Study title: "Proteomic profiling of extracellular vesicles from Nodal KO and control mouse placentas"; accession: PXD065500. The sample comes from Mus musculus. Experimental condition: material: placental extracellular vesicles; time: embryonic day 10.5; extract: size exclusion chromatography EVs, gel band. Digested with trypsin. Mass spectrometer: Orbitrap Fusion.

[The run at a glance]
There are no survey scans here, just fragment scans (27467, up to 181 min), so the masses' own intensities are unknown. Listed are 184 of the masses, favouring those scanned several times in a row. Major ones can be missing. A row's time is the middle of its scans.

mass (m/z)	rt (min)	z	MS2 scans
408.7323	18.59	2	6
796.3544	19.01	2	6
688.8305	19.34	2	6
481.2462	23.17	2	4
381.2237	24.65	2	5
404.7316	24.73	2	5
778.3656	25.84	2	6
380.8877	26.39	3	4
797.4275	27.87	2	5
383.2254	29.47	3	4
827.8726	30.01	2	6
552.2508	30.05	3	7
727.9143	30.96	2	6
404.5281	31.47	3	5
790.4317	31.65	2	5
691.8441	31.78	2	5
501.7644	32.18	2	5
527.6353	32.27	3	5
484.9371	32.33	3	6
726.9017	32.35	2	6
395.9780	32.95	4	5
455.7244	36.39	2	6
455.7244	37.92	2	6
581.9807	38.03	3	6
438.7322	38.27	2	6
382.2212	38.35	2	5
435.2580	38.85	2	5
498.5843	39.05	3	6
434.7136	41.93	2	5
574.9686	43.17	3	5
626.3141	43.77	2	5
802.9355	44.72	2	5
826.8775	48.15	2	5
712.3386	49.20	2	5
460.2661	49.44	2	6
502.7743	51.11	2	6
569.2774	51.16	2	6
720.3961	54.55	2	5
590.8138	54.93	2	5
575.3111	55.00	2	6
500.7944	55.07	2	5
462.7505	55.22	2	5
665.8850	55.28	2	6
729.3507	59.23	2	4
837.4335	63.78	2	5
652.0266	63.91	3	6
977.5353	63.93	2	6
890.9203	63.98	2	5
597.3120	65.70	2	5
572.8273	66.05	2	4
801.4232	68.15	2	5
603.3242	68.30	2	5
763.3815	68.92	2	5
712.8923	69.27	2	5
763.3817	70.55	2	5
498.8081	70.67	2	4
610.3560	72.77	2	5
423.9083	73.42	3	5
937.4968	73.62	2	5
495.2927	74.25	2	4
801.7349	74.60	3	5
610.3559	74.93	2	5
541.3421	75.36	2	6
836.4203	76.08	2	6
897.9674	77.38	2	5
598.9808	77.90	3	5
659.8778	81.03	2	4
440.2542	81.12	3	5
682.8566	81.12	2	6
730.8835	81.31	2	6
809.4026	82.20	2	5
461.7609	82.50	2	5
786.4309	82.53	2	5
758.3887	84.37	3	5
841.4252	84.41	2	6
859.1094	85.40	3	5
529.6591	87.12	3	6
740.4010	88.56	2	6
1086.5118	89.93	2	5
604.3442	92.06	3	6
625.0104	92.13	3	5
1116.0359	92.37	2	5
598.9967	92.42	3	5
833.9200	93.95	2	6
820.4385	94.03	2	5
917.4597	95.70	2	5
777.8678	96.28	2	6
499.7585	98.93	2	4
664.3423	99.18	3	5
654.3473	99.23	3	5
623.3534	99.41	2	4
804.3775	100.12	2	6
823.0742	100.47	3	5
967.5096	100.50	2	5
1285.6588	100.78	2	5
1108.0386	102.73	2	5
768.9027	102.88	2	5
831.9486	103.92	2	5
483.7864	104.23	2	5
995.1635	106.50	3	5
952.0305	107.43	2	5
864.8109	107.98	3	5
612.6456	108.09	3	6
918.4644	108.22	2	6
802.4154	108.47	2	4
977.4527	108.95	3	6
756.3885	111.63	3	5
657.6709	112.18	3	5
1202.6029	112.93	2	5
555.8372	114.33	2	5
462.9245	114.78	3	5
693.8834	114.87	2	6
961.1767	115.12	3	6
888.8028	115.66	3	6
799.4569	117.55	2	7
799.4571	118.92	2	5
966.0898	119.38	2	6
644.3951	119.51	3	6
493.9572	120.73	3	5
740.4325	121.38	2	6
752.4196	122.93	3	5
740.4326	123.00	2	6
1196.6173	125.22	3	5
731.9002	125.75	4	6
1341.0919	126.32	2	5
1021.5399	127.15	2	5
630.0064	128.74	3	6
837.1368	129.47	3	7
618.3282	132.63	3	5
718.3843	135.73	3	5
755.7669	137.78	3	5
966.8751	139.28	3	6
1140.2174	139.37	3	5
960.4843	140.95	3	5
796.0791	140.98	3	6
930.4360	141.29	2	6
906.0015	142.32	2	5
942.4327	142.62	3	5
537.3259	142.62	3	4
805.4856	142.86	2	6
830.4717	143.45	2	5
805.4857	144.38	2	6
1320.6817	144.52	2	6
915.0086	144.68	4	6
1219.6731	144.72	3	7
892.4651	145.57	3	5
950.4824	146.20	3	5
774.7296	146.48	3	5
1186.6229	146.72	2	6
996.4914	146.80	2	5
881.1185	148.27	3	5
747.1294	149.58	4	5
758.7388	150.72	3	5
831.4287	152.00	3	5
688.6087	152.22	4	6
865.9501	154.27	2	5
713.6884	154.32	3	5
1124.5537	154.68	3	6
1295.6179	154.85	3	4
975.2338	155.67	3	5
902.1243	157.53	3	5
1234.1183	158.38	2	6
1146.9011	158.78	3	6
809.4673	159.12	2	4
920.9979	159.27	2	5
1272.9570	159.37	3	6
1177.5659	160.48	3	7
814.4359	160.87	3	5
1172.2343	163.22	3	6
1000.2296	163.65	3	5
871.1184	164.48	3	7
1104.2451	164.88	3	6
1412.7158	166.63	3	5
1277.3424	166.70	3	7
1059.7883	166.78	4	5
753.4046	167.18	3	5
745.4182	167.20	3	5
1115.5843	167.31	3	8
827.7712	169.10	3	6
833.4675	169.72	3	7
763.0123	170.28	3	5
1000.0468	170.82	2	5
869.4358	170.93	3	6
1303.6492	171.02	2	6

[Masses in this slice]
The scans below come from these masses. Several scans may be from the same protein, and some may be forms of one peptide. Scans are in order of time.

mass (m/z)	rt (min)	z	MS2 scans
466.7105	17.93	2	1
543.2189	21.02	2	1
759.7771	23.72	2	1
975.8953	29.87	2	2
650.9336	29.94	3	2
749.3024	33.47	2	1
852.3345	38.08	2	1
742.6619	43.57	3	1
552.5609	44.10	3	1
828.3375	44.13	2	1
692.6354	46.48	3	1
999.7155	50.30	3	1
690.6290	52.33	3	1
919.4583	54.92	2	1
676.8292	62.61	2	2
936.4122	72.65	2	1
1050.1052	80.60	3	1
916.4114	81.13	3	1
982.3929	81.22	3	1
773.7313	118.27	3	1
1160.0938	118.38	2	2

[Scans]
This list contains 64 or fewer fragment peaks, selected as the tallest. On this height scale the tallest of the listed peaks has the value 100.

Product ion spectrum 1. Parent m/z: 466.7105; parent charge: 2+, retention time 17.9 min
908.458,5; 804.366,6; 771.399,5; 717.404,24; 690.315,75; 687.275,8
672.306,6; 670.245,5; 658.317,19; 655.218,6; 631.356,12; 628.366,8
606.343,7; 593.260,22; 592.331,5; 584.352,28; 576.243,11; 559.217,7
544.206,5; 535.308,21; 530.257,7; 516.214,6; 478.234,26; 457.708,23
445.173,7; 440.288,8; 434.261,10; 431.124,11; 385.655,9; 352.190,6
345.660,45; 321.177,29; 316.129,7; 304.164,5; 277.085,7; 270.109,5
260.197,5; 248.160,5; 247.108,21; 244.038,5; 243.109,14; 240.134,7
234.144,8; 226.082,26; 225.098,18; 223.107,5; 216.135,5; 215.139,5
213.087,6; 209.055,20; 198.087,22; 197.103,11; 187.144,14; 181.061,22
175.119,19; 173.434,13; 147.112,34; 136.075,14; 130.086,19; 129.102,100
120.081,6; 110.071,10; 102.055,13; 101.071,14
Identified fragments: y1 +K (147.112), y2 +L (260.197), y4 +GC[+58.0055] (478.234), y5 +D (593.260), y6 +P (690.315), y6²⁺ (345.660), b2 +QN (243.109), y1-H2O (129.102), y1-NH3 (130.086), y6-H2O (672.306), b2-H2O (225.098), b2-NH3 (226.082), b6-H2O (655.218), a1 (101.071), p-H2O²⁺ (457.708), internal-PDG (270.109), internal-PDGC[+58.0055] (431.124), internal-PDGC[+58.0055]L (544.206)
Candidate peptides:
- QNPDGC[+58.0055]LK, highly likely
Source protein: Basement membrane-specific heparan sulfate proteoglycan core protein (Hspg2, Q05793)

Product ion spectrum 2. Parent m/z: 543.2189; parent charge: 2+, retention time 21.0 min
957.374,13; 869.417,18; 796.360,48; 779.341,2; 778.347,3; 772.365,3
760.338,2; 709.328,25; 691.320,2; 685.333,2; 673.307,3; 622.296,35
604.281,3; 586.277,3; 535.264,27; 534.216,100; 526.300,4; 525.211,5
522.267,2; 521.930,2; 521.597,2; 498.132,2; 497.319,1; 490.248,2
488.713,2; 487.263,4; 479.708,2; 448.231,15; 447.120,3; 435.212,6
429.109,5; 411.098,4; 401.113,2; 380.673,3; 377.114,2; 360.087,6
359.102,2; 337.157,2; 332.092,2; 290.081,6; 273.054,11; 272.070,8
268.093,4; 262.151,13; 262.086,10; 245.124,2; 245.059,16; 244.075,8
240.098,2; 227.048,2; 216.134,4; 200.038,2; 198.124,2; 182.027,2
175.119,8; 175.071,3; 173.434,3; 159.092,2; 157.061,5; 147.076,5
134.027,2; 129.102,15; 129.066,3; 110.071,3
Identified fragments: y1 +R (175.119), y2 +S (262.151), y3 +W (448.231), y4 +S (535.264), y5 +S (622.296), y6 +S (709.328), y7 +S (796.360), y8 +C[+58.0055] (957.374), b2 +QC[+58.0055] (290.081), b3 +S (377.114), y2-NH3 (245.124), y5-H2O (604.281), y6-H2O (691.320), y7-H2O (778.347), y7-NH3 (779.341), b2-H2O (272.070), b2-NH3 (273.054), b3-H2O (359.102), b3-NH3 (360.087), b4-NH3 (447.120), a2 (262.086), p-H2O²⁺ (534.216), internal-SS-CO (147.076), internal-SS-H2O (157.061), internal-SS (175.071), imm W (159.092)
Candidate peptides:
- QC[+58.0055]SSSSWSR, highly likely
Source protein: Basement membrane-specific heparan sulfate proteoglycan core protein (Hspg2, Q05793)
Likely also present: SKPSYFAER, charge 2, m/z 542.77; its peaks: b2 (216.134), y4 (522.267), y5 (685.333), y6 (772.365), y7 (869.417)

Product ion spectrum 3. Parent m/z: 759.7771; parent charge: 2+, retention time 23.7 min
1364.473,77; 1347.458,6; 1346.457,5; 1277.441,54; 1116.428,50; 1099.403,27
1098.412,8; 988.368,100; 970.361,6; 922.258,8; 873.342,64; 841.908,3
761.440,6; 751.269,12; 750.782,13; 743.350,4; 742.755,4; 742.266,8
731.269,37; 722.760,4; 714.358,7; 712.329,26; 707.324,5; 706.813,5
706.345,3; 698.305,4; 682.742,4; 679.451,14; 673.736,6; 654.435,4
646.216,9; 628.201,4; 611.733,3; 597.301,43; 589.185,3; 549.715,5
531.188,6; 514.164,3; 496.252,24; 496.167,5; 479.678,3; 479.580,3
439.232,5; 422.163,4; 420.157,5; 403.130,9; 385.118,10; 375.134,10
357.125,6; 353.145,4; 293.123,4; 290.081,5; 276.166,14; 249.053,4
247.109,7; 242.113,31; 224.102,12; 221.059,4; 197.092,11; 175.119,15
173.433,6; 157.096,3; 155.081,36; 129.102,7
Identified fragments: y1 +R (175.119), y2 +T (276.166), y3 +Y (439.232), y4 +G (496.252), y5 +T (597.301), y6 +D (712.329), y7 +C[+58.0055] (873.342), y8 +D (988.368), y9 +Q (1116.428), y10 +C[+58.0055] (1277.441), y11 +S (1364.473), y11²⁺ (682.742), y12²⁺ +P (731.269), b2 +GP (155.081), b3 +S (242.113), b4 +C[+58.0055] (403.130), b5 +Q (531.188), b6 +D (646.216), b8 +C[+58.0055]D (922.258), y8-H2O (970.361), y9-H2O (1098.412), y9-NH3 (1099.403), y9-H2O²⁺ (549.715), y11-H2O (1346.457), y11-NH3 (1347.458), y11-H2O²⁺ (673.736), y12-NH3²⁺ (722.760), b3-H2O (224.102), b4-H2O (385.118), b5-NH3 (514.164), b6-H2O (628.201), a4 (375.134), p-H2O²⁺ (750.782), p-NH3²⁺ (751.269), internal-SC[+58.0055]-CO (221.059), internal-SC[+58.0055] (249.053), internal-C[+58.0055]Q (290.081), internal-PSC[+58.0055]QD (589.185)
Candidate peptides:
- GPSC[+58.0055]QDC[+58.0055]DTGYTR, highly likely
Source protein: Basement membrane-specific heparan sulfate proteoglycan core protein (Hspg2, Q05793)

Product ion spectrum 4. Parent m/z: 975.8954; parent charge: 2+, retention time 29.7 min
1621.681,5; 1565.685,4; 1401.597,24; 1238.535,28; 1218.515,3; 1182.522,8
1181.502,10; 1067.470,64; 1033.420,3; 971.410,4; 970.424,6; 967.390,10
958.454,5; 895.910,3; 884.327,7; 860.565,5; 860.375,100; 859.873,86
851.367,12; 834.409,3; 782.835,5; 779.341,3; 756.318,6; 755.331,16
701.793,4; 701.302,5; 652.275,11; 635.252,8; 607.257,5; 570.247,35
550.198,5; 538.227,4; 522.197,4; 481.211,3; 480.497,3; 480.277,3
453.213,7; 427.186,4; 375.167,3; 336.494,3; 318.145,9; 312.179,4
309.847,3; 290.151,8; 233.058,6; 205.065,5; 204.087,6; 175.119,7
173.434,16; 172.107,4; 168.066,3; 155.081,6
Identified fragments: y1 +R (175.119), y2 +H (312.179), y4 +PC[+58.0055] (570.247), y6 +GQ (755.331), y8 +SQ (970.424), y9 +P (1067.470), y10 +N (1181.502), y11 +G (1238.535), y12 +Y (1401.597), y12²⁺ (701.302), y13²⁺ +Y (782.835), y14 +G (1621.681), y15²⁺ +P (859.873), b2 +C[+58.0055]A (233.058), b5 +PGY (550.198), b8 +YGN (884.327), y15-NH3²⁺ (851.367), a2 (205.065), a5 (522.197), p-NH3²⁺ (967.390), internal-PG (155.081), internal-PGY (318.145), internal-PGYY (481.211), internal-PGYYG (538.227), internal-PGYYGN (652.275), y12²⁺ iso1 (701.793), y15²⁺ iso1 (860.375), y10 iso1 (1182.522)
Candidate peptides:
- C[+58.0055]APGYYGNPSQGQPC[+58.0055]HR, highly likely
Source protein: Basement membrane-specific heparan sulfate proteoglycan core protein (Hspg2, Q05793)

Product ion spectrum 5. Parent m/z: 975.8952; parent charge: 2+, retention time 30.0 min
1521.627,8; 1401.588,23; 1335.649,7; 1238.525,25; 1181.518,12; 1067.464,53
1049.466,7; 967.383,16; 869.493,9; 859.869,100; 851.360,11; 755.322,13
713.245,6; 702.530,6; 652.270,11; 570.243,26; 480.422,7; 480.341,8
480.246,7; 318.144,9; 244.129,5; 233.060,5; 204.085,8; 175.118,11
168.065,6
The same precursor as scan 4 and at about the same time. The peaks in common include that scan's y1, y4, y6, y9, y10, y11, y12 and y15²⁺.
Identified fragments: y1 +R (175.118), y4 +PC[+58.0055]H (570.243), y6 +GQ (755.322), y9 +PSQ (1067.464), y10 +N (1181.518), y11 +G (1238.525), y12 +Y (1401.588), y15²⁺ +PGY (859.869), b2 +C[+58.0055]A (233.060), y15-NH3²⁺ (851.360), p-NH3²⁺ (967.383), internal-PGY (318.144), internal-PGYYGN (652.270)
Candidate peptides:
- C[+58.0055]APGYYGNPSQGQPC[+58.0055]HR, highly likely
Source protein: Basement membrane-specific heparan sulfate proteoglycan core protein (Hspg2, Q05793)

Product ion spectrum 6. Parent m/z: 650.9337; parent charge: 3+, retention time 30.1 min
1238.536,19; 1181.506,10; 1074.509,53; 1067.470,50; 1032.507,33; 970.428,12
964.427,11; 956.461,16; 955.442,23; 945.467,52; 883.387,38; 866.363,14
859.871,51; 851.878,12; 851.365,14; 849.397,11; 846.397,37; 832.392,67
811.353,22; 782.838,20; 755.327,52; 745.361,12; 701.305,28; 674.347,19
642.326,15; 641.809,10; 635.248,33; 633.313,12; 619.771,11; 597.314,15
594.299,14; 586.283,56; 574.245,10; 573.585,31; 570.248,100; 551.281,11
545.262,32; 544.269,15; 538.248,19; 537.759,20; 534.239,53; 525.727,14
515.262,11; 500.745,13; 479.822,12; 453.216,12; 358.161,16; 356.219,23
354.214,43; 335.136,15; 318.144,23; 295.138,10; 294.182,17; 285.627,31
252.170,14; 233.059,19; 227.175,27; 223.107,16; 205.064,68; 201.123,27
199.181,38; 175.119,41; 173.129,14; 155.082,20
Same neutral mass as scan 4, at another charge and at about the same time. The peaks in common include scan 4's y6, y8, y9, y10, y11, y12²⁺, y13²⁺ and y15²⁺.
Identified fragments: y1 +R (175.119), y4 +PC[+58.0055]H (570.248), y4²⁺ (285.627), y6 +GQ (755.327), y7 +Q (883.387), y8 +S (970.428), y9 +P (1067.470), y9²⁺ (534.239), y10 +N (1181.506), y11 +G (1238.536), y11²⁺ (619.771), y12²⁺ +Y (701.305), y13²⁺ +Y (782.838), y14²⁺ +G (811.353), y15²⁺ +P (859.871), y15³⁺ (573.585), b2 +C[+58.0055]A (233.059), y7-NH3 (866.363), y9-NH3²⁺ (525.727), y15-NH3²⁺ (851.365), a2 (205.064), internal-PG (155.082), internal-PGY (318.144), internal-YGN (335.136), y15-NH3²⁺ iso1 (851.878)
Candidate peptides:
- C[+58.0055]APGYYGNPSQGQPC[+58.0055]HR, highly likely
Source protein: Basement membrane-specific heparan sulfate proteoglycan core protein (Hspg2, Q05793)

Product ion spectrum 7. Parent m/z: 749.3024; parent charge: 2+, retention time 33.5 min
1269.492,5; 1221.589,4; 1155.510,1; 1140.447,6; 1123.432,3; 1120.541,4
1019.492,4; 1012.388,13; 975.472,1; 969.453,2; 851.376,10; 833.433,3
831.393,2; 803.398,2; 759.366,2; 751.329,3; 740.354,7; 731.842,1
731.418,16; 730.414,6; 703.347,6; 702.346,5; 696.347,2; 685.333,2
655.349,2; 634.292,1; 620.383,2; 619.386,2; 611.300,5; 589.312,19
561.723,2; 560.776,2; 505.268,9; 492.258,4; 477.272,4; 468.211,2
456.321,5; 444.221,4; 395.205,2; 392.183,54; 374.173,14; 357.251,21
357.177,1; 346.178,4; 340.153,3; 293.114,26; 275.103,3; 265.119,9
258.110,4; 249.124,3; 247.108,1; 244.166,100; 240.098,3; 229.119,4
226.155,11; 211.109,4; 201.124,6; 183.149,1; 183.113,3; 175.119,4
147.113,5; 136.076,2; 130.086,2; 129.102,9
Identified fragments: y1 +R (175.119), y3 +GY (395.205), y4 +P (492.258), y5 +P (589.312), y7 +TC[+58.0055] (851.376), y8 +C[+58.0055] (1012.388), y9 +Q (1140.447), y10 +E (1269.492), b2 +EV (229.119), y9-NH3 (1123.432), y9-H2O²⁺ (561.723), b2-H2O (211.109), b3-H2O (340.153), b4-H2O (468.211), a2 (201.124), imm Y (136.076)
Candidate peptides:
- EVEQC[+58.0055]TC[+58.0055]PPGYR, highly likely
Source protein: Basement membrane-specific heparan sulfate proteoglycan core protein (Hspg2, Q05793)

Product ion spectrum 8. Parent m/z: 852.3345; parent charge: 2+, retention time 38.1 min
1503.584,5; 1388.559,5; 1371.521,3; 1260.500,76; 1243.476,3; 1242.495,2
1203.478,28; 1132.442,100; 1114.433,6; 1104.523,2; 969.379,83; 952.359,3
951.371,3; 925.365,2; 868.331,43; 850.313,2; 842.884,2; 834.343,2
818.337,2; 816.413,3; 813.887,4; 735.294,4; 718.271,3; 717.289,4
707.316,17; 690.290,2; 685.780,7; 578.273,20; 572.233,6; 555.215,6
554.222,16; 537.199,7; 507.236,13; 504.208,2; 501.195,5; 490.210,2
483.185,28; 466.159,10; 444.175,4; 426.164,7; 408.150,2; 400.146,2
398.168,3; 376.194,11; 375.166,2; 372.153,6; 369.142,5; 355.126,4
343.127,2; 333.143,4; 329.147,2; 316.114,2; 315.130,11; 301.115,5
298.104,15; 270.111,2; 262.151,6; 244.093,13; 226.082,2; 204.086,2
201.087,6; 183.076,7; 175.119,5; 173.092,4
Identified fragments: y1 +R (175.119), y2 +S (262.151), y3 +N (376.194), y4 +M (507.236), y5 +A (578.273), y6 +E (707.316), y7 +C[+58.0055] (868.331), y8 +T (969.379), y9 +Y (1132.442), y10 +A (1203.478), y11 +G (1260.500), y12 +Q (1388.559), y13 +D (1503.584), b2 +EA (201.087), b3 +D (316.114), b4 +Q (444.175), b5 +G (501.195), b6 +A (572.233), b7 +Y (735.294), y4-NH3 (490.210), y6-NH3 (690.290), y7-H2O (850.313), y8-H2O (951.371), y8-NH3 (952.359), y9-H2O (1114.433), y11-H2O (1242.495), y11-NH3 (1243.476), y12-NH3 (1371.521), y12-H2O²⁺ (685.780), b2-H2O (183.076), b3-H2O (298.104), b4-H2O (426.164), b5-H2O (483.185), b6-H2O (554.222), b7-H2O (717.289), b7-NH3 (718.271), b8-H2O (818.337), a2 (173.092), internal-DQ (244.093), internal-DQG (301.115), internal-ADQ (315.130), internal-ADQG (372.153)
Candidate peptides:
- EADQGAYTC[+58.0055]EAMNSR, highly likely
Source protein: Basement membrane-specific heparan sulfate proteoglycan core protein (Hspg2, Q05793)

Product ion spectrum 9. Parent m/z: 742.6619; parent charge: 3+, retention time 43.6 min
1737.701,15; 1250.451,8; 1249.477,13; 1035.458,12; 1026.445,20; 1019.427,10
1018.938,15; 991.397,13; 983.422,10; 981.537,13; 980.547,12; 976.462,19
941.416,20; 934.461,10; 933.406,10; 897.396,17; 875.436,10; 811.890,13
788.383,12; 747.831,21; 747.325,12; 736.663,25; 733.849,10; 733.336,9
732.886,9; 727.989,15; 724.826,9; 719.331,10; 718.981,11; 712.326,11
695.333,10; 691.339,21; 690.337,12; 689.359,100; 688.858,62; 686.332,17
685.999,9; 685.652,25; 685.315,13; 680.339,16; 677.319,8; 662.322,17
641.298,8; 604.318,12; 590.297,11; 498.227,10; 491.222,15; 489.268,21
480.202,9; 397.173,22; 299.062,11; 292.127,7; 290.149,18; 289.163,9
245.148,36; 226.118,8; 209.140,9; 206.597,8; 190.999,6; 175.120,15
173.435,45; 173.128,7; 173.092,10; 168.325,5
Identified fragments: y1 +R (175.120), y4²⁺ +ASR (245.148), y5 +D (604.318), y8²⁺ +PYI (489.268), y12²⁺ (747.325), y15²⁺ +AC[+58.0055]R (941.416), y18³⁺ +TAT (718.981), b2 +AT (173.092), b7 (733.336), b9 +PC[+58.0055] (991.397), b11 +PC[+58.0055] (1249.477), b15 (1737.701), b18²⁺ +ASR (1026.445), y14-NH3²⁺ (897.396), y16-NH3²⁺ (983.422), y17-NH3²⁺ (1018.938), b3-H2O (226.118), p-H2O³⁺ (736.663), y12²⁺ iso1 (747.831), y17-NH3²⁺ iso1 (1019.427)
Candidate peptides:
- ATATAC[+58.0055]RPC[+58.0055]PC[+58.0055]PYIDASRR, highly likely
Source protein: Basement membrane-specific heparan sulfate proteoglycan core protein (Hspg2, Q05793)

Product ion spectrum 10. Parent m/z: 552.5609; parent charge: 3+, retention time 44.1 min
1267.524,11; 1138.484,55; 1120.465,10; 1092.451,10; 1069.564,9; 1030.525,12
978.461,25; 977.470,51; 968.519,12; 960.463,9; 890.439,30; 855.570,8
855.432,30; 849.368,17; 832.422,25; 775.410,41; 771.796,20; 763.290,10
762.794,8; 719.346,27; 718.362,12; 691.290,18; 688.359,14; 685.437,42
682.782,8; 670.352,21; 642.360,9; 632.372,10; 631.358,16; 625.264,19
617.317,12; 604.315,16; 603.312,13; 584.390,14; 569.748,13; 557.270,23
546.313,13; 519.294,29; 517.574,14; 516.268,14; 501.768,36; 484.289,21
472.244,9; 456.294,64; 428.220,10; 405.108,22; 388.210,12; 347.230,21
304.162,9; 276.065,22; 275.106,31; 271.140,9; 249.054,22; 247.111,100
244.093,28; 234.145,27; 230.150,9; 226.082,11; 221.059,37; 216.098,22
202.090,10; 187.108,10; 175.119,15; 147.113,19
Identified fragments: y1 +K (147.113), y2 +S (234.145), y3 +L (347.230), y4 +H (484.289), y5 +F (631.358), y7 +GS (775.410), y7²⁺ (388.210), y8 +D (890.439), y9 +S (977.470), y10 +C[+58.0055] (1138.484), y10²⁺ (569.748), y11 +E (1267.524), y12²⁺ +N (691.290), y13²⁺ +C[+58.0055] (771.796), b2 +LC[+58.0055] (275.106), y10-H2O (1120.465), y11-H2O²⁺ (625.264), y12-NH3²⁺ (682.782), y13-H2O²⁺ (762.794), y13-NH3²⁺ (763.290), a2 (247.111), internal-NE-CO (216.098), internal-C[+58.0055]S-CO (221.059), internal-NE-H2O (226.082), internal-NE (244.093), internal-C[+58.0055]S (249.054), internal-C[+58.0055]N (276.065), internal-C[+58.0055]NE (405.108), y9 iso1 (978.461)
Candidate peptides:
- LC[+58.0055]NEC[+58.0055]SDGSFHLSK, highly likely
Source protein: Basement membrane-specific heparan sulfate proteoglycan core protein (Hspg2, Q05793)

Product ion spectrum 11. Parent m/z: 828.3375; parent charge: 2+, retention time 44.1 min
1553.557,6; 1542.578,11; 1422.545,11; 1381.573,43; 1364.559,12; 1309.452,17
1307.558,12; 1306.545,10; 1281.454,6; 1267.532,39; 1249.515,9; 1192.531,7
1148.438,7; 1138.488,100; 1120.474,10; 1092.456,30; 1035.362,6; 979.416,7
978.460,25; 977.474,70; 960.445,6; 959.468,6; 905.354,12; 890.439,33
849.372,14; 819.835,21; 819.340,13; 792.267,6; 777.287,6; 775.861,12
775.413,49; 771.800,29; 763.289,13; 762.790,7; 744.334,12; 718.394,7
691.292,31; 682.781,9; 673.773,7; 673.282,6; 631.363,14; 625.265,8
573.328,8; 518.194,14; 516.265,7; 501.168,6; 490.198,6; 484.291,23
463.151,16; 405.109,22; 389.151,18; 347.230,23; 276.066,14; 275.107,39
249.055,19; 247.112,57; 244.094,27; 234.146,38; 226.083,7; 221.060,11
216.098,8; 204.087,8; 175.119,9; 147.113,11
Same neutral mass as scan 10, in a different charge state and at about the same time. Shared peaks include scan 10's y5, y7, y8, y9, y10, y11, y12²⁺ and y13²⁺.
Identified fragments: y1 +K (147.113), y2 +S (234.146), y3 +L (347.230), y4 +H (484.291), y5 +F (631.363), y6 +S (718.394), y7 +G (775.413), y8 +D (890.439), y9 +S (977.474), y10 +C[+58.0055] (1138.488), y11 +E (1267.532), y12 +N (1381.573), y12²⁺ (691.292), y13 +C[+58.0055] (1542.578), y13²⁺ (771.800), b2 +LC[+58.0055] (275.107), b3 +N (389.151), b4 +E (518.194), b11 (1309.452), b12 +L (1422.545), y9-H2O (959.468), y9-NH3 (960.445), y10-H2O (1120.474), y11-H2O (1249.515), y11-H2O²⁺ (625.265), y12-NH3 (1364.559), y12-NH3²⁺ (682.781), y13-H2O²⁺ (762.790), y13-NH3²⁺ (763.289), b4-NH3 (501.168), a2 (247.112), a4 (490.198), a11 (1281.454), p-H2O²⁺ (819.340), p-NH3²⁺ (819.835), internal-NE-CO (216.098), internal-C[+58.0055]S-CO (221.060), internal-NE-H2O (226.083), internal-NE (244.094), internal-C[+58.0055]S (249.055), internal-C[+58.0055]N (276.066), internal-C[+58.0055]NE (405.109)
Candidate peptides:
- LC[+58.0055]NEC[+58.0055]SDGSFHLSK, highly likely
Source protein: Basement membrane-specific heparan sulfate proteoglycan core protein (Hspg2, Q05793)

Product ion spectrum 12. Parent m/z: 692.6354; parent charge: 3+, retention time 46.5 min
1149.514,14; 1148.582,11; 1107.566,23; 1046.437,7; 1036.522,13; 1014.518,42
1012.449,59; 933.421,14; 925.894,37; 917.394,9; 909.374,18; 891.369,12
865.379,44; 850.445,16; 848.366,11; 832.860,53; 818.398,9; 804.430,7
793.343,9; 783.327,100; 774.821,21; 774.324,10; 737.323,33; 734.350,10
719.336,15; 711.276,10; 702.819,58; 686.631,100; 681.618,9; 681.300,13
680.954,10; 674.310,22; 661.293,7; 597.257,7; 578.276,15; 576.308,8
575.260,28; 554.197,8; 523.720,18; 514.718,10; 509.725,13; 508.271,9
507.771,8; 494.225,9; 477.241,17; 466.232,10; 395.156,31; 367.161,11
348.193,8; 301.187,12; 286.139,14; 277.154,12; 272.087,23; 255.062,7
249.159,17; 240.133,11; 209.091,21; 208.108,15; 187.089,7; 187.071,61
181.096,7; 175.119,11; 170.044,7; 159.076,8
Identified fragments: y1 +R (175.119), y4 +STN (477.241), y5 +V (576.308), y6 +C[+58.0055] (737.323), y7 +Q (865.379), y8 +F (1012.449), y9 +H (1149.514), y9²⁺ (575.260), y11²⁺ +PT (674.310), y12²⁺ +G (702.819), y13²⁺ +C[+58.0055] (783.327), y14²⁺ +V (832.860), y16²⁺ +GE (925.894), y13-H2O²⁺ (774.324), y13-NH3²⁺ (774.821), b2-H2O (208.108), b2-NH3 (209.091), b4-NH3 (395.156), b5-NH3 (494.225), b7-H2O (711.276), b9-H2O (909.374), b10-H2O (1046.437), b10-H2O²⁺ (523.720), b11-H2O²⁺ (597.257), p-H2O³⁺ (686.631), internal-GE-CO (159.076), internal-GE (187.071), internal-GEV (286.139)
Candidate peptides:
- QPGEVC[+58.0055]GPTHFQC[+58.0055]VSTNR, highly likely
Source protein: Basement membrane-specific heparan sulfate proteoglycan core protein (Hspg2, Q05793)

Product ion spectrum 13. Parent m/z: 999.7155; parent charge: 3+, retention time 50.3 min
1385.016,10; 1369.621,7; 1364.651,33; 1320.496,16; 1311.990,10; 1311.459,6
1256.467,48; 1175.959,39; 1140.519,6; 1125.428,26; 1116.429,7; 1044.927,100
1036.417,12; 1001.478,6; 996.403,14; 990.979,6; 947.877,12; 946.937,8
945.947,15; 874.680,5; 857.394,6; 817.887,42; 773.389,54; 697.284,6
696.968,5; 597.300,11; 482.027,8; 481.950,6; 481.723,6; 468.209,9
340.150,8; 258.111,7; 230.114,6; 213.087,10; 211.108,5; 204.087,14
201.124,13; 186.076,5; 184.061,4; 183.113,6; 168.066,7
Identified fragments: y5 (597.300), y9 (1116.429), y16²⁺ (947.877), y17²⁺ +P (996.403), y18²⁺ +P (1044.927), y19²⁺ +C[+58.0055] (1125.428), y20²⁺ +T (1175.959), y21²⁺ +C[+58.0055] (1256.467), y22²⁺ +Q (1320.496), y23²⁺ +E (1385.016), y18-NH3²⁺ (1036.417), y22-NH3²⁺ (1311.990), b2-H2O (211.108), b3-H2O (340.150), b4-H2O (468.209), a2 (201.124), internal-EQ-CO (230.114), internal-EQ (258.111)
Candidate peptides:
- EVEQC[+58.0055]TC[+58.0055]PPGYRGPSC[+58.0055]QDC[+58.0055]DTGYTR, highly likely
Source protein: Basement membrane-specific heparan sulfate proteoglycan core protein (Hspg2, Q05793)

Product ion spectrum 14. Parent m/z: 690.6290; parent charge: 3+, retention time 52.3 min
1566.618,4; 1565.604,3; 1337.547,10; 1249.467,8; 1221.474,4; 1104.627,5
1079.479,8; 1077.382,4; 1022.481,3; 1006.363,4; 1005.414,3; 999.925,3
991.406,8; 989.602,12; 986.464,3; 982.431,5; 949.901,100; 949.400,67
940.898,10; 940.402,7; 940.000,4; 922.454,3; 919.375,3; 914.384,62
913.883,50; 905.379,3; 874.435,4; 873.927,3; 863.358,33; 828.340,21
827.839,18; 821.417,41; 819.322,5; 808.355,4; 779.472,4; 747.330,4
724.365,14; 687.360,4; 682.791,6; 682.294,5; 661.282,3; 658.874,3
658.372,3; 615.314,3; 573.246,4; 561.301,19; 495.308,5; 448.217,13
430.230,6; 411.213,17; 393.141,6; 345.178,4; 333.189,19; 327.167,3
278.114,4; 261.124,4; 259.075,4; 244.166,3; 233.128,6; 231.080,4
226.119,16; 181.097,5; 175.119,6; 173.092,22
Against scan 9, this peptide measures about 156.10 Da lighter. The peaks in common include that scan's b2, b9, b11 and y1. Moved by the same mass, divided by the ion's charge: scan 9's y5 to 448.217 (y4 here), y8²⁺ to 411.213 (y7²⁺ here), y15²⁺ to 863.358 (y14²⁺ here).
Identified fragments: y1 +R (175.119), y3 +AS (333.189), y4 +D (448.217), y5 +I (561.301), y6 +Y (724.365), y7 +P (821.417), y7²⁺ (411.213), y8 +C[+58.0055] (982.431), y9 +P (1079.479), y11 +PC[+58.0055] (1337.547), y12²⁺ +R (747.330), y13²⁺ +C[+58.0055] (827.839), y14²⁺ +A (863.358), y15²⁺ +T (913.883), y16²⁺ +A (949.400), y17²⁺ +T (999.925), b2 +AT (173.092), b4 +AT (345.178), b9 (991.406), b11 +PC[+58.0055] (1249.467), y13-NH3²⁺ (819.322), y16-H2O²⁺ (940.402), b3-H2O (226.119), b4-H2O (327.167), a11 (1221.474), internal-PC[+58.0055]-CO (231.080), internal-PY-CO (233.128), internal-PC[+58.0055] (259.075), internal-PY (261.124), y13²⁺ iso1 (828.340), y15²⁺ iso1 (914.384), y16-H2O²⁺ iso1 (940.898), y16²⁺ iso1 (949.901)
Candidate peptides:
- ATATAC[+58.0055]RPC[+58.0055]PC[+58.0055]PYIDASR, highly likely
Source protein: Basement membrane-specific heparan sulfate proteoglycan core protein (Hspg2, Q05793)

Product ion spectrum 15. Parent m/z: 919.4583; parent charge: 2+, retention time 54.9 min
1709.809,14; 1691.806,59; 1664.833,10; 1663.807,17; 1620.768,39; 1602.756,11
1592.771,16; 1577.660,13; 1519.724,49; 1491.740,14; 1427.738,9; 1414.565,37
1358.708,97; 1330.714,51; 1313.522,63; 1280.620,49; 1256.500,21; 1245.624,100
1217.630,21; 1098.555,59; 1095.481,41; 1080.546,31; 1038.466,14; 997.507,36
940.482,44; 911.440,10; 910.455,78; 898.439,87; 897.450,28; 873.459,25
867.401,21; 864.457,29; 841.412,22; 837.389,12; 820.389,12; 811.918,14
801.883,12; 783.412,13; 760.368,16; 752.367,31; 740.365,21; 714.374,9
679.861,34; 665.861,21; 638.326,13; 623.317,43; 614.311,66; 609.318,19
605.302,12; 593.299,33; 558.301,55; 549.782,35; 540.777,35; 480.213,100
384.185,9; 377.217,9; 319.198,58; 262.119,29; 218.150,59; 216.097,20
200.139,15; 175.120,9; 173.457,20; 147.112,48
Identified fragments: y1 +K (147.112), y2 +A (218.150), y3 +T (319.198), y4 +C[+58.0055] (480.213), y5 +I (593.299), y6 +F (740.365), y7 +T (841.412), y8 +V (940.482), y12 (1280.620), y15²⁺ +SVR (811.918), b2 +SQ (216.097), b5 +SVR (558.301), b8 +PGA (783.412), b9 +D (898.439), b10 +V (997.507), b11 +T (1098.555), b11²⁺ (549.782), b12 +F (1245.624), b12²⁺ (623.317), b13 +I (1358.708), b13²⁺ (679.861), b14 +C[+58.0055] (1519.724), b14²⁺ (760.368), b15 +T (1620.768), b16 +A (1691.806), y2-H2O (200.139), b4-H2O (384.185), b6-NH3 (638.326), b11-H2O (1080.546), b11-H2O²⁺ (540.777), b12-H2O²⁺ (614.311), b15-H2O (1602.756), b15-H2O²⁺ (801.883), a12 (1217.630), a13 (1330.714), a14 (1491.740), a15 (1592.771), a16 (1663.807), p-H2O²⁺ (910.455), a16 iso1 (1664.833)
Candidate peptides:
- SQSVRPGADVTFIC[+58.0055]TAK, highly likely
Source protein: Basement membrane-specific heparan sulfate proteoglycan core protein (Hspg2, Q05793)

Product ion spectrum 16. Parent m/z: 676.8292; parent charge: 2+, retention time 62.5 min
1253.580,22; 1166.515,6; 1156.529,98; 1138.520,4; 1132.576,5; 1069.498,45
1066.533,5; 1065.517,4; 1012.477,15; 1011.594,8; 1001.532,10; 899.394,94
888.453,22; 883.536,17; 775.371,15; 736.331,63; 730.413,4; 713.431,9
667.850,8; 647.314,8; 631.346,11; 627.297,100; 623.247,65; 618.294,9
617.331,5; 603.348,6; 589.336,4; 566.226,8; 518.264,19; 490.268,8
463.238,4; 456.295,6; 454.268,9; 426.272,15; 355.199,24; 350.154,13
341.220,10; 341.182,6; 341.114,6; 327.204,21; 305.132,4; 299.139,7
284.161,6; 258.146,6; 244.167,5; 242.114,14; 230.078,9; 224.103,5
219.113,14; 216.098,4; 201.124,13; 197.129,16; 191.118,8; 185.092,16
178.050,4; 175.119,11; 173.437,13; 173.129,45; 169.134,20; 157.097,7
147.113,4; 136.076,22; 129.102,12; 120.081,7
Identified fragments: y1 +R (175.119), y4 +TC[+58.0055]E (566.226), y5 +G (623.247), y6 +L (736.331), y7 +Y (899.394), y8 +L (1012.477), y9 +G (1069.498), y10 +S (1156.529), y11 +P (1253.580), y11²⁺ (627.297), b2 +VP (197.129), b3 +S (284.161), b4 +G (341.182), b5 +L (454.268), b6 +Y (617.331), b7 +L (730.413), y10-H2O (1138.520), y11-H2O²⁺ (618.294), a2 (169.134), a5 (426.272), a6 (589.336), internal-PS-CO (157.097), internal-PS (185.092), internal-PSG-H2O (224.103), internal-PSG (242.114), internal-SGL (258.146), internal-PSGL (355.199), internal-PSGLY (518.264), internal-PSGLYL (631.346), imm Y (136.076)
Candidate peptides:
- VPSGLYLGTC[+58.0055]ER, highly likely
Source protein: Basement membrane-specific heparan sulfate proteoglycan core protein (Hspg2, Q05793)

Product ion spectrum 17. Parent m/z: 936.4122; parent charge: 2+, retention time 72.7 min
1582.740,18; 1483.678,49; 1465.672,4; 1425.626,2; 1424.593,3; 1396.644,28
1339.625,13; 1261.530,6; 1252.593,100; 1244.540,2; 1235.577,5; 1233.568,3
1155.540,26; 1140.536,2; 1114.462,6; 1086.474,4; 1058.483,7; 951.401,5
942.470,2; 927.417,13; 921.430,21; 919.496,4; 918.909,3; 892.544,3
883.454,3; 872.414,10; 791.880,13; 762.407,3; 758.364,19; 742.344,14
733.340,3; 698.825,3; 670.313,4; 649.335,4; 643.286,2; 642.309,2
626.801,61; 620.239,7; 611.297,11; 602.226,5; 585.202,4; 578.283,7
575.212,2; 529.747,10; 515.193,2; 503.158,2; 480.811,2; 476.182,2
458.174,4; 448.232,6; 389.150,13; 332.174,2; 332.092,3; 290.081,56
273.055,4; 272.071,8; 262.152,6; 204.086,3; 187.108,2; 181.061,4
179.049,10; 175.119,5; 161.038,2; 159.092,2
Identified fragments: y1 +R (175.119), y2 +S (262.152), y3 +W (448.232), y4 +Y (611.297), y5 +F (758.364), y6 +Y (921.430), y7 +H (1058.483), y7²⁺ (529.747), y8 +P (1155.540), y9 +P (1252.593), y9²⁺ (626.801), y10 +S (1339.625), y10²⁺ (670.313), y11 +G (1396.644), y11²⁺ (698.825), y12 +S (1483.678), y12²⁺ (742.344), y13 +V (1582.740), y13²⁺ (791.880), b2 +C[+58.0055]Q (290.081), b3 +V (389.150), b4 +S (476.182), b6 +GS (620.239), b9 +PPH (951.401), b10 +Y (1114.462), b11 +F (1261.530), b12 +Y (1424.593), y9-NH3 (1235.577), y12-H2O (1465.672), y12-H2O²⁺ (733.340), b2-H2O (272.071), b2-NH3 (273.055), b4-H2O (458.174), b5-H2O (515.193), b6-H2O (602.226), a10 (1086.474), p-H2O²⁺ (927.417), internal-VS (187.108), internal-PPH (332.174), internal-PPHYF (642.309), imm W (159.092)
Candidate peptides:
- C[+58.0055]QVSGSPPHYFYWSR, highly likely
Source protein: Basement membrane-specific heparan sulfate proteoglycan core protein (Hspg2, Q05793)

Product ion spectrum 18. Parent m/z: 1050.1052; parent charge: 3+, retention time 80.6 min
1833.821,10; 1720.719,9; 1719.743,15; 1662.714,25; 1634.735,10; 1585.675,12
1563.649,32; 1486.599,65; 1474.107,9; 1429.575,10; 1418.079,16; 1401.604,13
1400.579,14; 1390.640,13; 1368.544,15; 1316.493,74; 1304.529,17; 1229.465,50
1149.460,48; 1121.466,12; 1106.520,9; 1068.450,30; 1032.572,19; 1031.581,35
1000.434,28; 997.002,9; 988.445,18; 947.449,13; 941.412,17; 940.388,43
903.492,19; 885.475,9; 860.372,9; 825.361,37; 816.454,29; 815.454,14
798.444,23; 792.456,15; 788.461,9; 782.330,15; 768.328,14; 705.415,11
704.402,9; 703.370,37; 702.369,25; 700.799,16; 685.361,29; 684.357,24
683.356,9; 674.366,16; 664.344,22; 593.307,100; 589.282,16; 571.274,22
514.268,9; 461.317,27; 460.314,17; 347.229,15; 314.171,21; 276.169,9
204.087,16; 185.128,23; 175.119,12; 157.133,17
Identified fragments: y1 +R (175.119), y2 +T (276.169), y5 +PGY (593.307), y6 +A (664.344), y7 +C[+58.0055] (825.361), y8 +D (940.388), y9 +Q (1068.450), y10 +C[+58.0055] (1229.465), y11 +S (1316.493), y12 +L (1429.575), y13 +G (1486.599), y14 +V (1585.675), y18²⁺ (1000.434), y23²⁺ (1368.544), y24²⁺ +V (1418.079), b2 +AL (185.128), b3 +E (314.171), b8 (988.445), b9 +C[+58.0055] (1149.460), b12 +PPG (1400.579), b12²⁺ (700.799), b13 +Y (1563.649), b13²⁺ (782.330), b14 +V (1662.714), b15 +G (1719.743), b15²⁺ (860.372), a2 (157.133), a9 (1121.466), a14 (1634.735), internal-PPGYV (514.268), b12 iso1 (1401.604), b15 iso1 (1720.719)
Candidate peptides:
- ALEVEEC[+58.0055]RC[+58.0055]PPGYVGLSC[+58.0055]QDC[+58.0055]APGYTR, highly likely
Source protein: Basement membrane-specific heparan sulfate proteoglycan core protein (Hspg2, Q05793)

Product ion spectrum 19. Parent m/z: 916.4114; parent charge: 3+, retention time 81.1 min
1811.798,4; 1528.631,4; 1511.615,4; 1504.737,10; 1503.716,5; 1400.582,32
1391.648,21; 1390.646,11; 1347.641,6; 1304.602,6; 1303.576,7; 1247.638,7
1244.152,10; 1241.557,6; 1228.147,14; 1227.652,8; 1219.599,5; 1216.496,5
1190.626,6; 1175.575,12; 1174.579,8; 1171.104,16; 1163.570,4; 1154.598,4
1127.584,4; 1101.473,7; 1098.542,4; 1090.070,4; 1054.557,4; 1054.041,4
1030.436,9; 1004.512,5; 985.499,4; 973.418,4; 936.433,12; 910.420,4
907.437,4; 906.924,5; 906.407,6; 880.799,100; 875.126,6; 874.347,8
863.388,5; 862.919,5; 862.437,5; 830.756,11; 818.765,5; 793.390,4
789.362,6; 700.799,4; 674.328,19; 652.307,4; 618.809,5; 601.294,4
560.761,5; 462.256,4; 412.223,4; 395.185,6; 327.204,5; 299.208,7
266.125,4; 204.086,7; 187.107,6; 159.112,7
Identified fragments: y6 (874.347), y7 +V (973.418), y8 +G (1030.436), y9 +A (1101.473), y10 +D (1216.496), y12 +PS (1400.582), y12²⁺ (700.799), y13 +Q (1528.631), y16 +PSV (1811.798), y16²⁺ (906.407), y22²⁺ (1241.557), b2 +HQ (266.125), b6 (652.307), b7 +H (789.362), b7²⁺ (395.185), b8 +F (936.433), b10²⁺ +PS (560.761), b11 +V (1219.599), b12 +Q (1347.641), b12²⁺ (674.328), y13-NH3 (1511.615), b11-H2O²⁺ (601.294), p-H2O³⁺ (910.420), internal-PSVQ (412.223)
Candidate peptides:
- HQGSELHFPSVQPSDAGVYIC[+58.0055]TC[+58.0055]R, highly likely
Source protein: Basement membrane-specific heparan sulfate proteoglycan core protein (Hspg2, Q05793)
Likely also present: GVGIISEGNETVEDIAAR, charge 2, m/z 915.46; its peaks: b4 (327.204), y11 (1174.579), y13 (1390.646), y14 (1503.716)

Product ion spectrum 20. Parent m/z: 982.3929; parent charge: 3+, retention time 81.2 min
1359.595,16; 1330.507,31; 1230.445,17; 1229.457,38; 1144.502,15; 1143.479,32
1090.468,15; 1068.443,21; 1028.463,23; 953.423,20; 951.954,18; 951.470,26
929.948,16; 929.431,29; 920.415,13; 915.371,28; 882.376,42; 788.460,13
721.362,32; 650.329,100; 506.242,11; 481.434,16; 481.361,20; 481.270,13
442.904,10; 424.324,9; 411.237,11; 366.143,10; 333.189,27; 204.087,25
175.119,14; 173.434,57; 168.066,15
Identified fragments: y1 +R (175.119), y3 +TG (333.189), y6 +PGY (650.329), y7 +A (721.362), y8 +C[+58.0055] (882.376), y9 +A (953.423), y10 +D (1068.443), y11 +C[+58.0055] (1229.457), y12 +T (1330.507), b4 (506.242), b7 +TC[+58.0055]F (915.371), b8 +L (1028.463), b9 +D (1143.479), y11 iso1 (1230.445)
Candidate peptides:
- RFSDTC[+58.0055]FLDTDGQATC[+58.0055]DAC[+58.0055]APGYTGR, highly likely
Source protein: Basement membrane-specific heparan sulfate proteoglycan core protein (Hspg2, Q05793)

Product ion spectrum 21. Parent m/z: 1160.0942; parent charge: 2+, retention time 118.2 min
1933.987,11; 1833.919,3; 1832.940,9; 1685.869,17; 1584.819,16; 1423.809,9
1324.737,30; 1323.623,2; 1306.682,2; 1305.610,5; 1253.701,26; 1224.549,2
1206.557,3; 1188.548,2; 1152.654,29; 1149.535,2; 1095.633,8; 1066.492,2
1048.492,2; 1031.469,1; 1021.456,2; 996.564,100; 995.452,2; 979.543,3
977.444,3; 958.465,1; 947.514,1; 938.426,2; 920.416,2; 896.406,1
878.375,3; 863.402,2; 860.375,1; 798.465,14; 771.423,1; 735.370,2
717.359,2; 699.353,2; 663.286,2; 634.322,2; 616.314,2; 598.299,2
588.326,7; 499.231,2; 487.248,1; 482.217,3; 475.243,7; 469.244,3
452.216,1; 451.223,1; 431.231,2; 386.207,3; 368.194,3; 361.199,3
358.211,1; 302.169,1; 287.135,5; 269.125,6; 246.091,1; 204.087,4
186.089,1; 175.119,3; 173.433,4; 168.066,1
Identified fragments: y1 +R (175.119), y2 +W (361.199), y3 +N (475.243), y4 +I (588.326), y6 +PI (798.465), y8 +PT (996.564), y9 +V (1095.633), y10 +G (1152.654), y11 +T (1253.701), y12 +A (1324.737), y13 +V (1423.809), y14 +C[+58.0055] (1584.819), y15 +T (1685.869), y16 +F (1832.940), y17 +T (1933.987), b2 +GQ (186.089), b3 +T (287.135), b4 +V (386.207), b5 +T (487.248), b6 +F (634.322), b7 +T (735.370), b9 +C[+58.0055]V (995.452), b10 +A (1066.492), b12 +TG (1224.549), b13 +V (1323.623), y8-NH3 (979.543), b3-H2O (269.125), b4-H2O (368.194), b5-H2O (469.244), b6-H2O (616.314), b7-H2O (717.359), b8-H2O (878.375), b9-H2O (977.444), b11-H2O (1149.535), b12-H2O (1206.557), b13-H2O (1305.610), a4 (358.211), internal-TVT (302.169), y16 iso1 (1833.919)
Candidate peptides:
- GQTVTFTC[+58.0055]VATGVPTPIINWR, highly likely
Source protein: Basement membrane-specific heparan sulfate proteoglycan core protein (Hspg2, Q05793)

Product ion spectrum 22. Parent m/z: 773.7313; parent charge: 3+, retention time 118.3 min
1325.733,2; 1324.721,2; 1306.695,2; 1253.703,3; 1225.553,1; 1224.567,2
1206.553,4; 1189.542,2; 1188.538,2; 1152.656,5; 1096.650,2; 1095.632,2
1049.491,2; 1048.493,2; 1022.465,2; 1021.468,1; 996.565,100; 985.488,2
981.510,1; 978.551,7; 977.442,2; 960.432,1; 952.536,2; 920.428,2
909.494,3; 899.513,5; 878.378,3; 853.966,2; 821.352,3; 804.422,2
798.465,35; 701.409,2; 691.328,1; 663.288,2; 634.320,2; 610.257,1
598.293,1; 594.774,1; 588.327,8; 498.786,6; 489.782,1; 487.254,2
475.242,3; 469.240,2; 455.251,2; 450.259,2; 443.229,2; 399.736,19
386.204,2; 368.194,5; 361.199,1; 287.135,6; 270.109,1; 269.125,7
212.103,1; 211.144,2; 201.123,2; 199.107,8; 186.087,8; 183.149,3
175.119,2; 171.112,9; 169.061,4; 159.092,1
Same neutral mass as scan 21, at another charge and at about the same time. The peaks in common include scan 21's y2, y3, y4, y6, y8, y9, y10 and y11.
Identified fragments: y1 +R (175.119), y2 +W (361.199), y3 +N (475.242), y4 +I (588.327), y5 +I (701.409), y6 +P (798.465), y6²⁺ (399.736), y7 +T (899.513), y7²⁺ (450.259), y8 +P (996.565), y8²⁺ (498.786), y9 +V (1095.632), y10 +G (1152.656), y11 +T (1253.703), b2 +GQ (186.087), b3 +T (287.135), b4 +V (386.204), b5 +T (487.254), b6 +F (634.320), b12 (1224.567), y8-H2O (978.551), y8-H2O²⁺ (489.782), b2-NH3 (169.061), b3-H2O (269.125), b3-NH3 (270.109), b4-H2O (368.194), b5-H2O (469.240), b8-H2O (878.378), b9-H2O (977.442), b12-H2O (1206.553), internal-VA (171.112), internal-PI-CO (183.149), internal-PT (199.107), internal-TV (201.123), internal-PI (211.144), imm W (159.092), y9 iso1 (1096.650), b12 iso1 (1225.553)
Candidate peptides:
- GQTVTFTC[+58.0055]VATGVPTPIINWR, highly likely
Source protein: Basement membrane-specific heparan sulfate proteoglycan core protein (Hspg2, Q05793)

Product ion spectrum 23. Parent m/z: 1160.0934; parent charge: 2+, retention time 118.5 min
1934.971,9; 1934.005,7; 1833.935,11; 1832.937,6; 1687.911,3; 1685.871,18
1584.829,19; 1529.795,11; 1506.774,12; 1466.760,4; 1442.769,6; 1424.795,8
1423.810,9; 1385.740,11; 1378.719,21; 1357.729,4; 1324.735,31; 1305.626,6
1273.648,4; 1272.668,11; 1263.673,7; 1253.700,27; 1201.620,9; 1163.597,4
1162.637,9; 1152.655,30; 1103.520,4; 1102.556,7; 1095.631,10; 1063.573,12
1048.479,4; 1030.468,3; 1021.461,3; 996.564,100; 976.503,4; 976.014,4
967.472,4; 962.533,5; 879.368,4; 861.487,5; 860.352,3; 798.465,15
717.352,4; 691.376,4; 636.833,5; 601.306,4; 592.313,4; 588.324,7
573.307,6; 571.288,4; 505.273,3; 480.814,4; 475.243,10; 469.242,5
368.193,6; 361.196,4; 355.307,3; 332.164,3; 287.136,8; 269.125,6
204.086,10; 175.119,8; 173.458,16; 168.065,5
The same neutral mass as scan 22, at another charge and at about the same time. The peaks in common include scan 22's y2, y3, y4, y6, y8, y9, y10 and y11.
Identified fragments: y1 +R (175.119), y2 +W (361.196), y3 +N (475.243), y4 +I (588.324), y6 +PI (798.465), y8 +PT (996.564), y9 +V (1095.631), y10 +G (1152.655), y11 +T (1253.700), y12 +A (1324.735), y13 +V (1423.810), y14 +C[+58.0055] (1584.829), y15 +T (1685.871), y16 +F (1832.937), y17 +T (1934.005), b3 +GQT (287.136), b3-H2O (269.125), b4-H2O (368.193), b5-H2O (469.242), b7-H2O (717.352), b8-NH3 (879.368), b10-H2O (1048.479), b13-H2O (1305.626), y13 iso1 (1424.795), y16 iso1 (1833.935)
Candidate peptides:
- GQTVTFTC[+58.0055]VATGVPTPIINWR, highly likely
Source protein: Basement membrane-specific heparan sulfate proteoglycan core protein (Hspg2, Q05793)

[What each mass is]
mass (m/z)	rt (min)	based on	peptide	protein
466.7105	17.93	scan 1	QNPDGC[+58.0055]LK	Hspg2
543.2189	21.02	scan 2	QC[+58.0055]SSSSWSR	Hspg2
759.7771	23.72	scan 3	GPSC[+58.0055]QDC[+58.0055]DTGYTR	Hspg2
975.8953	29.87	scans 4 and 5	C[+58.0055]APGYYGNPSQGQPC[+58.0055]HR	Hspg2
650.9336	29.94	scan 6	C[+58.0055]APGYYGNPSQGQPC[+58.0055]HR	Hspg2
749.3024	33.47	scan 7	EVEQC[+58.0055]TC[+58.0055]PPGYR	Hspg2
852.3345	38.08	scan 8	EADQGAYTC[+58.0055]EAMNSR	Hspg2
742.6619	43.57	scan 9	ATATAC[+58.0055]RPC[+58.0055]PC[+58.0055]PYIDASRR	Hspg2
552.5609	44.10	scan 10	LC[+58.0055]NEC[+58.0055]SDGSFHLSK	Hspg2
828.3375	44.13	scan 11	LC[+58.0055]NEC[+58.0055]SDGSFHLSK	Hspg2
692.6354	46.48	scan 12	QPGEVC[+58.0055]GPTHFQC[+58.0055]VSTNR	Hspg2
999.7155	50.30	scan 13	EVEQC[+58.0055]TC[+58.0055]PPGYRGPSC[+58.0055]QDC[+58.0055]DTGYTR	Hspg2
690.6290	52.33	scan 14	ATATAC[+58.0055]RPC[+58.0055]PC[+58.0055]PYIDASR	Hspg2
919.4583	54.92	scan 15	SQSVRPGADVTFIC[+58.0055]TAK	Hspg2
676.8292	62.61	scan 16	VPSGLYLGTC[+58.0055]ER	Hspg2
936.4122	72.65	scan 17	C[+58.0055]QVSGSPPHYFYWSR	Hspg2
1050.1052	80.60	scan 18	ALEVEEC[+58.0055]RC[+58.0055]PPGYVGLSC[+58.0055]QDC[+58.0055]APGYTR	Hspg2
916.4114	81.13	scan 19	HQGSELHFPSVQPSDAGVYIC[+58.0055]TC[+58.0055]R	Hspg2
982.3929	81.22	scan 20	RFSDTC[+58.0055]FLDTDGQATC[+58.0055]DAC[+58.0055]APGYTGR	Hspg2
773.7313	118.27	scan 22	GQTVTFTC[+58.0055]VATGVPTPIINWR	Hspg2
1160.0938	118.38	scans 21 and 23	GQTVTFTC[+58.0055]VATGVPTPIINWR	Hspg2

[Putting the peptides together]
- Scans 1, 2, 3, 4, 5, 6, 7, 8, 9, 10, 11, 12, 13, 14, 15, 16, 17, 18, 19, 20, 21, 22 and 23: 18 peptides of Basement membrane-specific heparan sulfate proteoglycan core protein (Hspg2, Q05793). These scans cover residues 363-380, 421-441, 471-485, 806-849, 902-923, 932-940, 1122-1158, 1249-1265, 1524-1550, 1697-1711, 1725-1748 and 1779-1795 of its 3707 residues.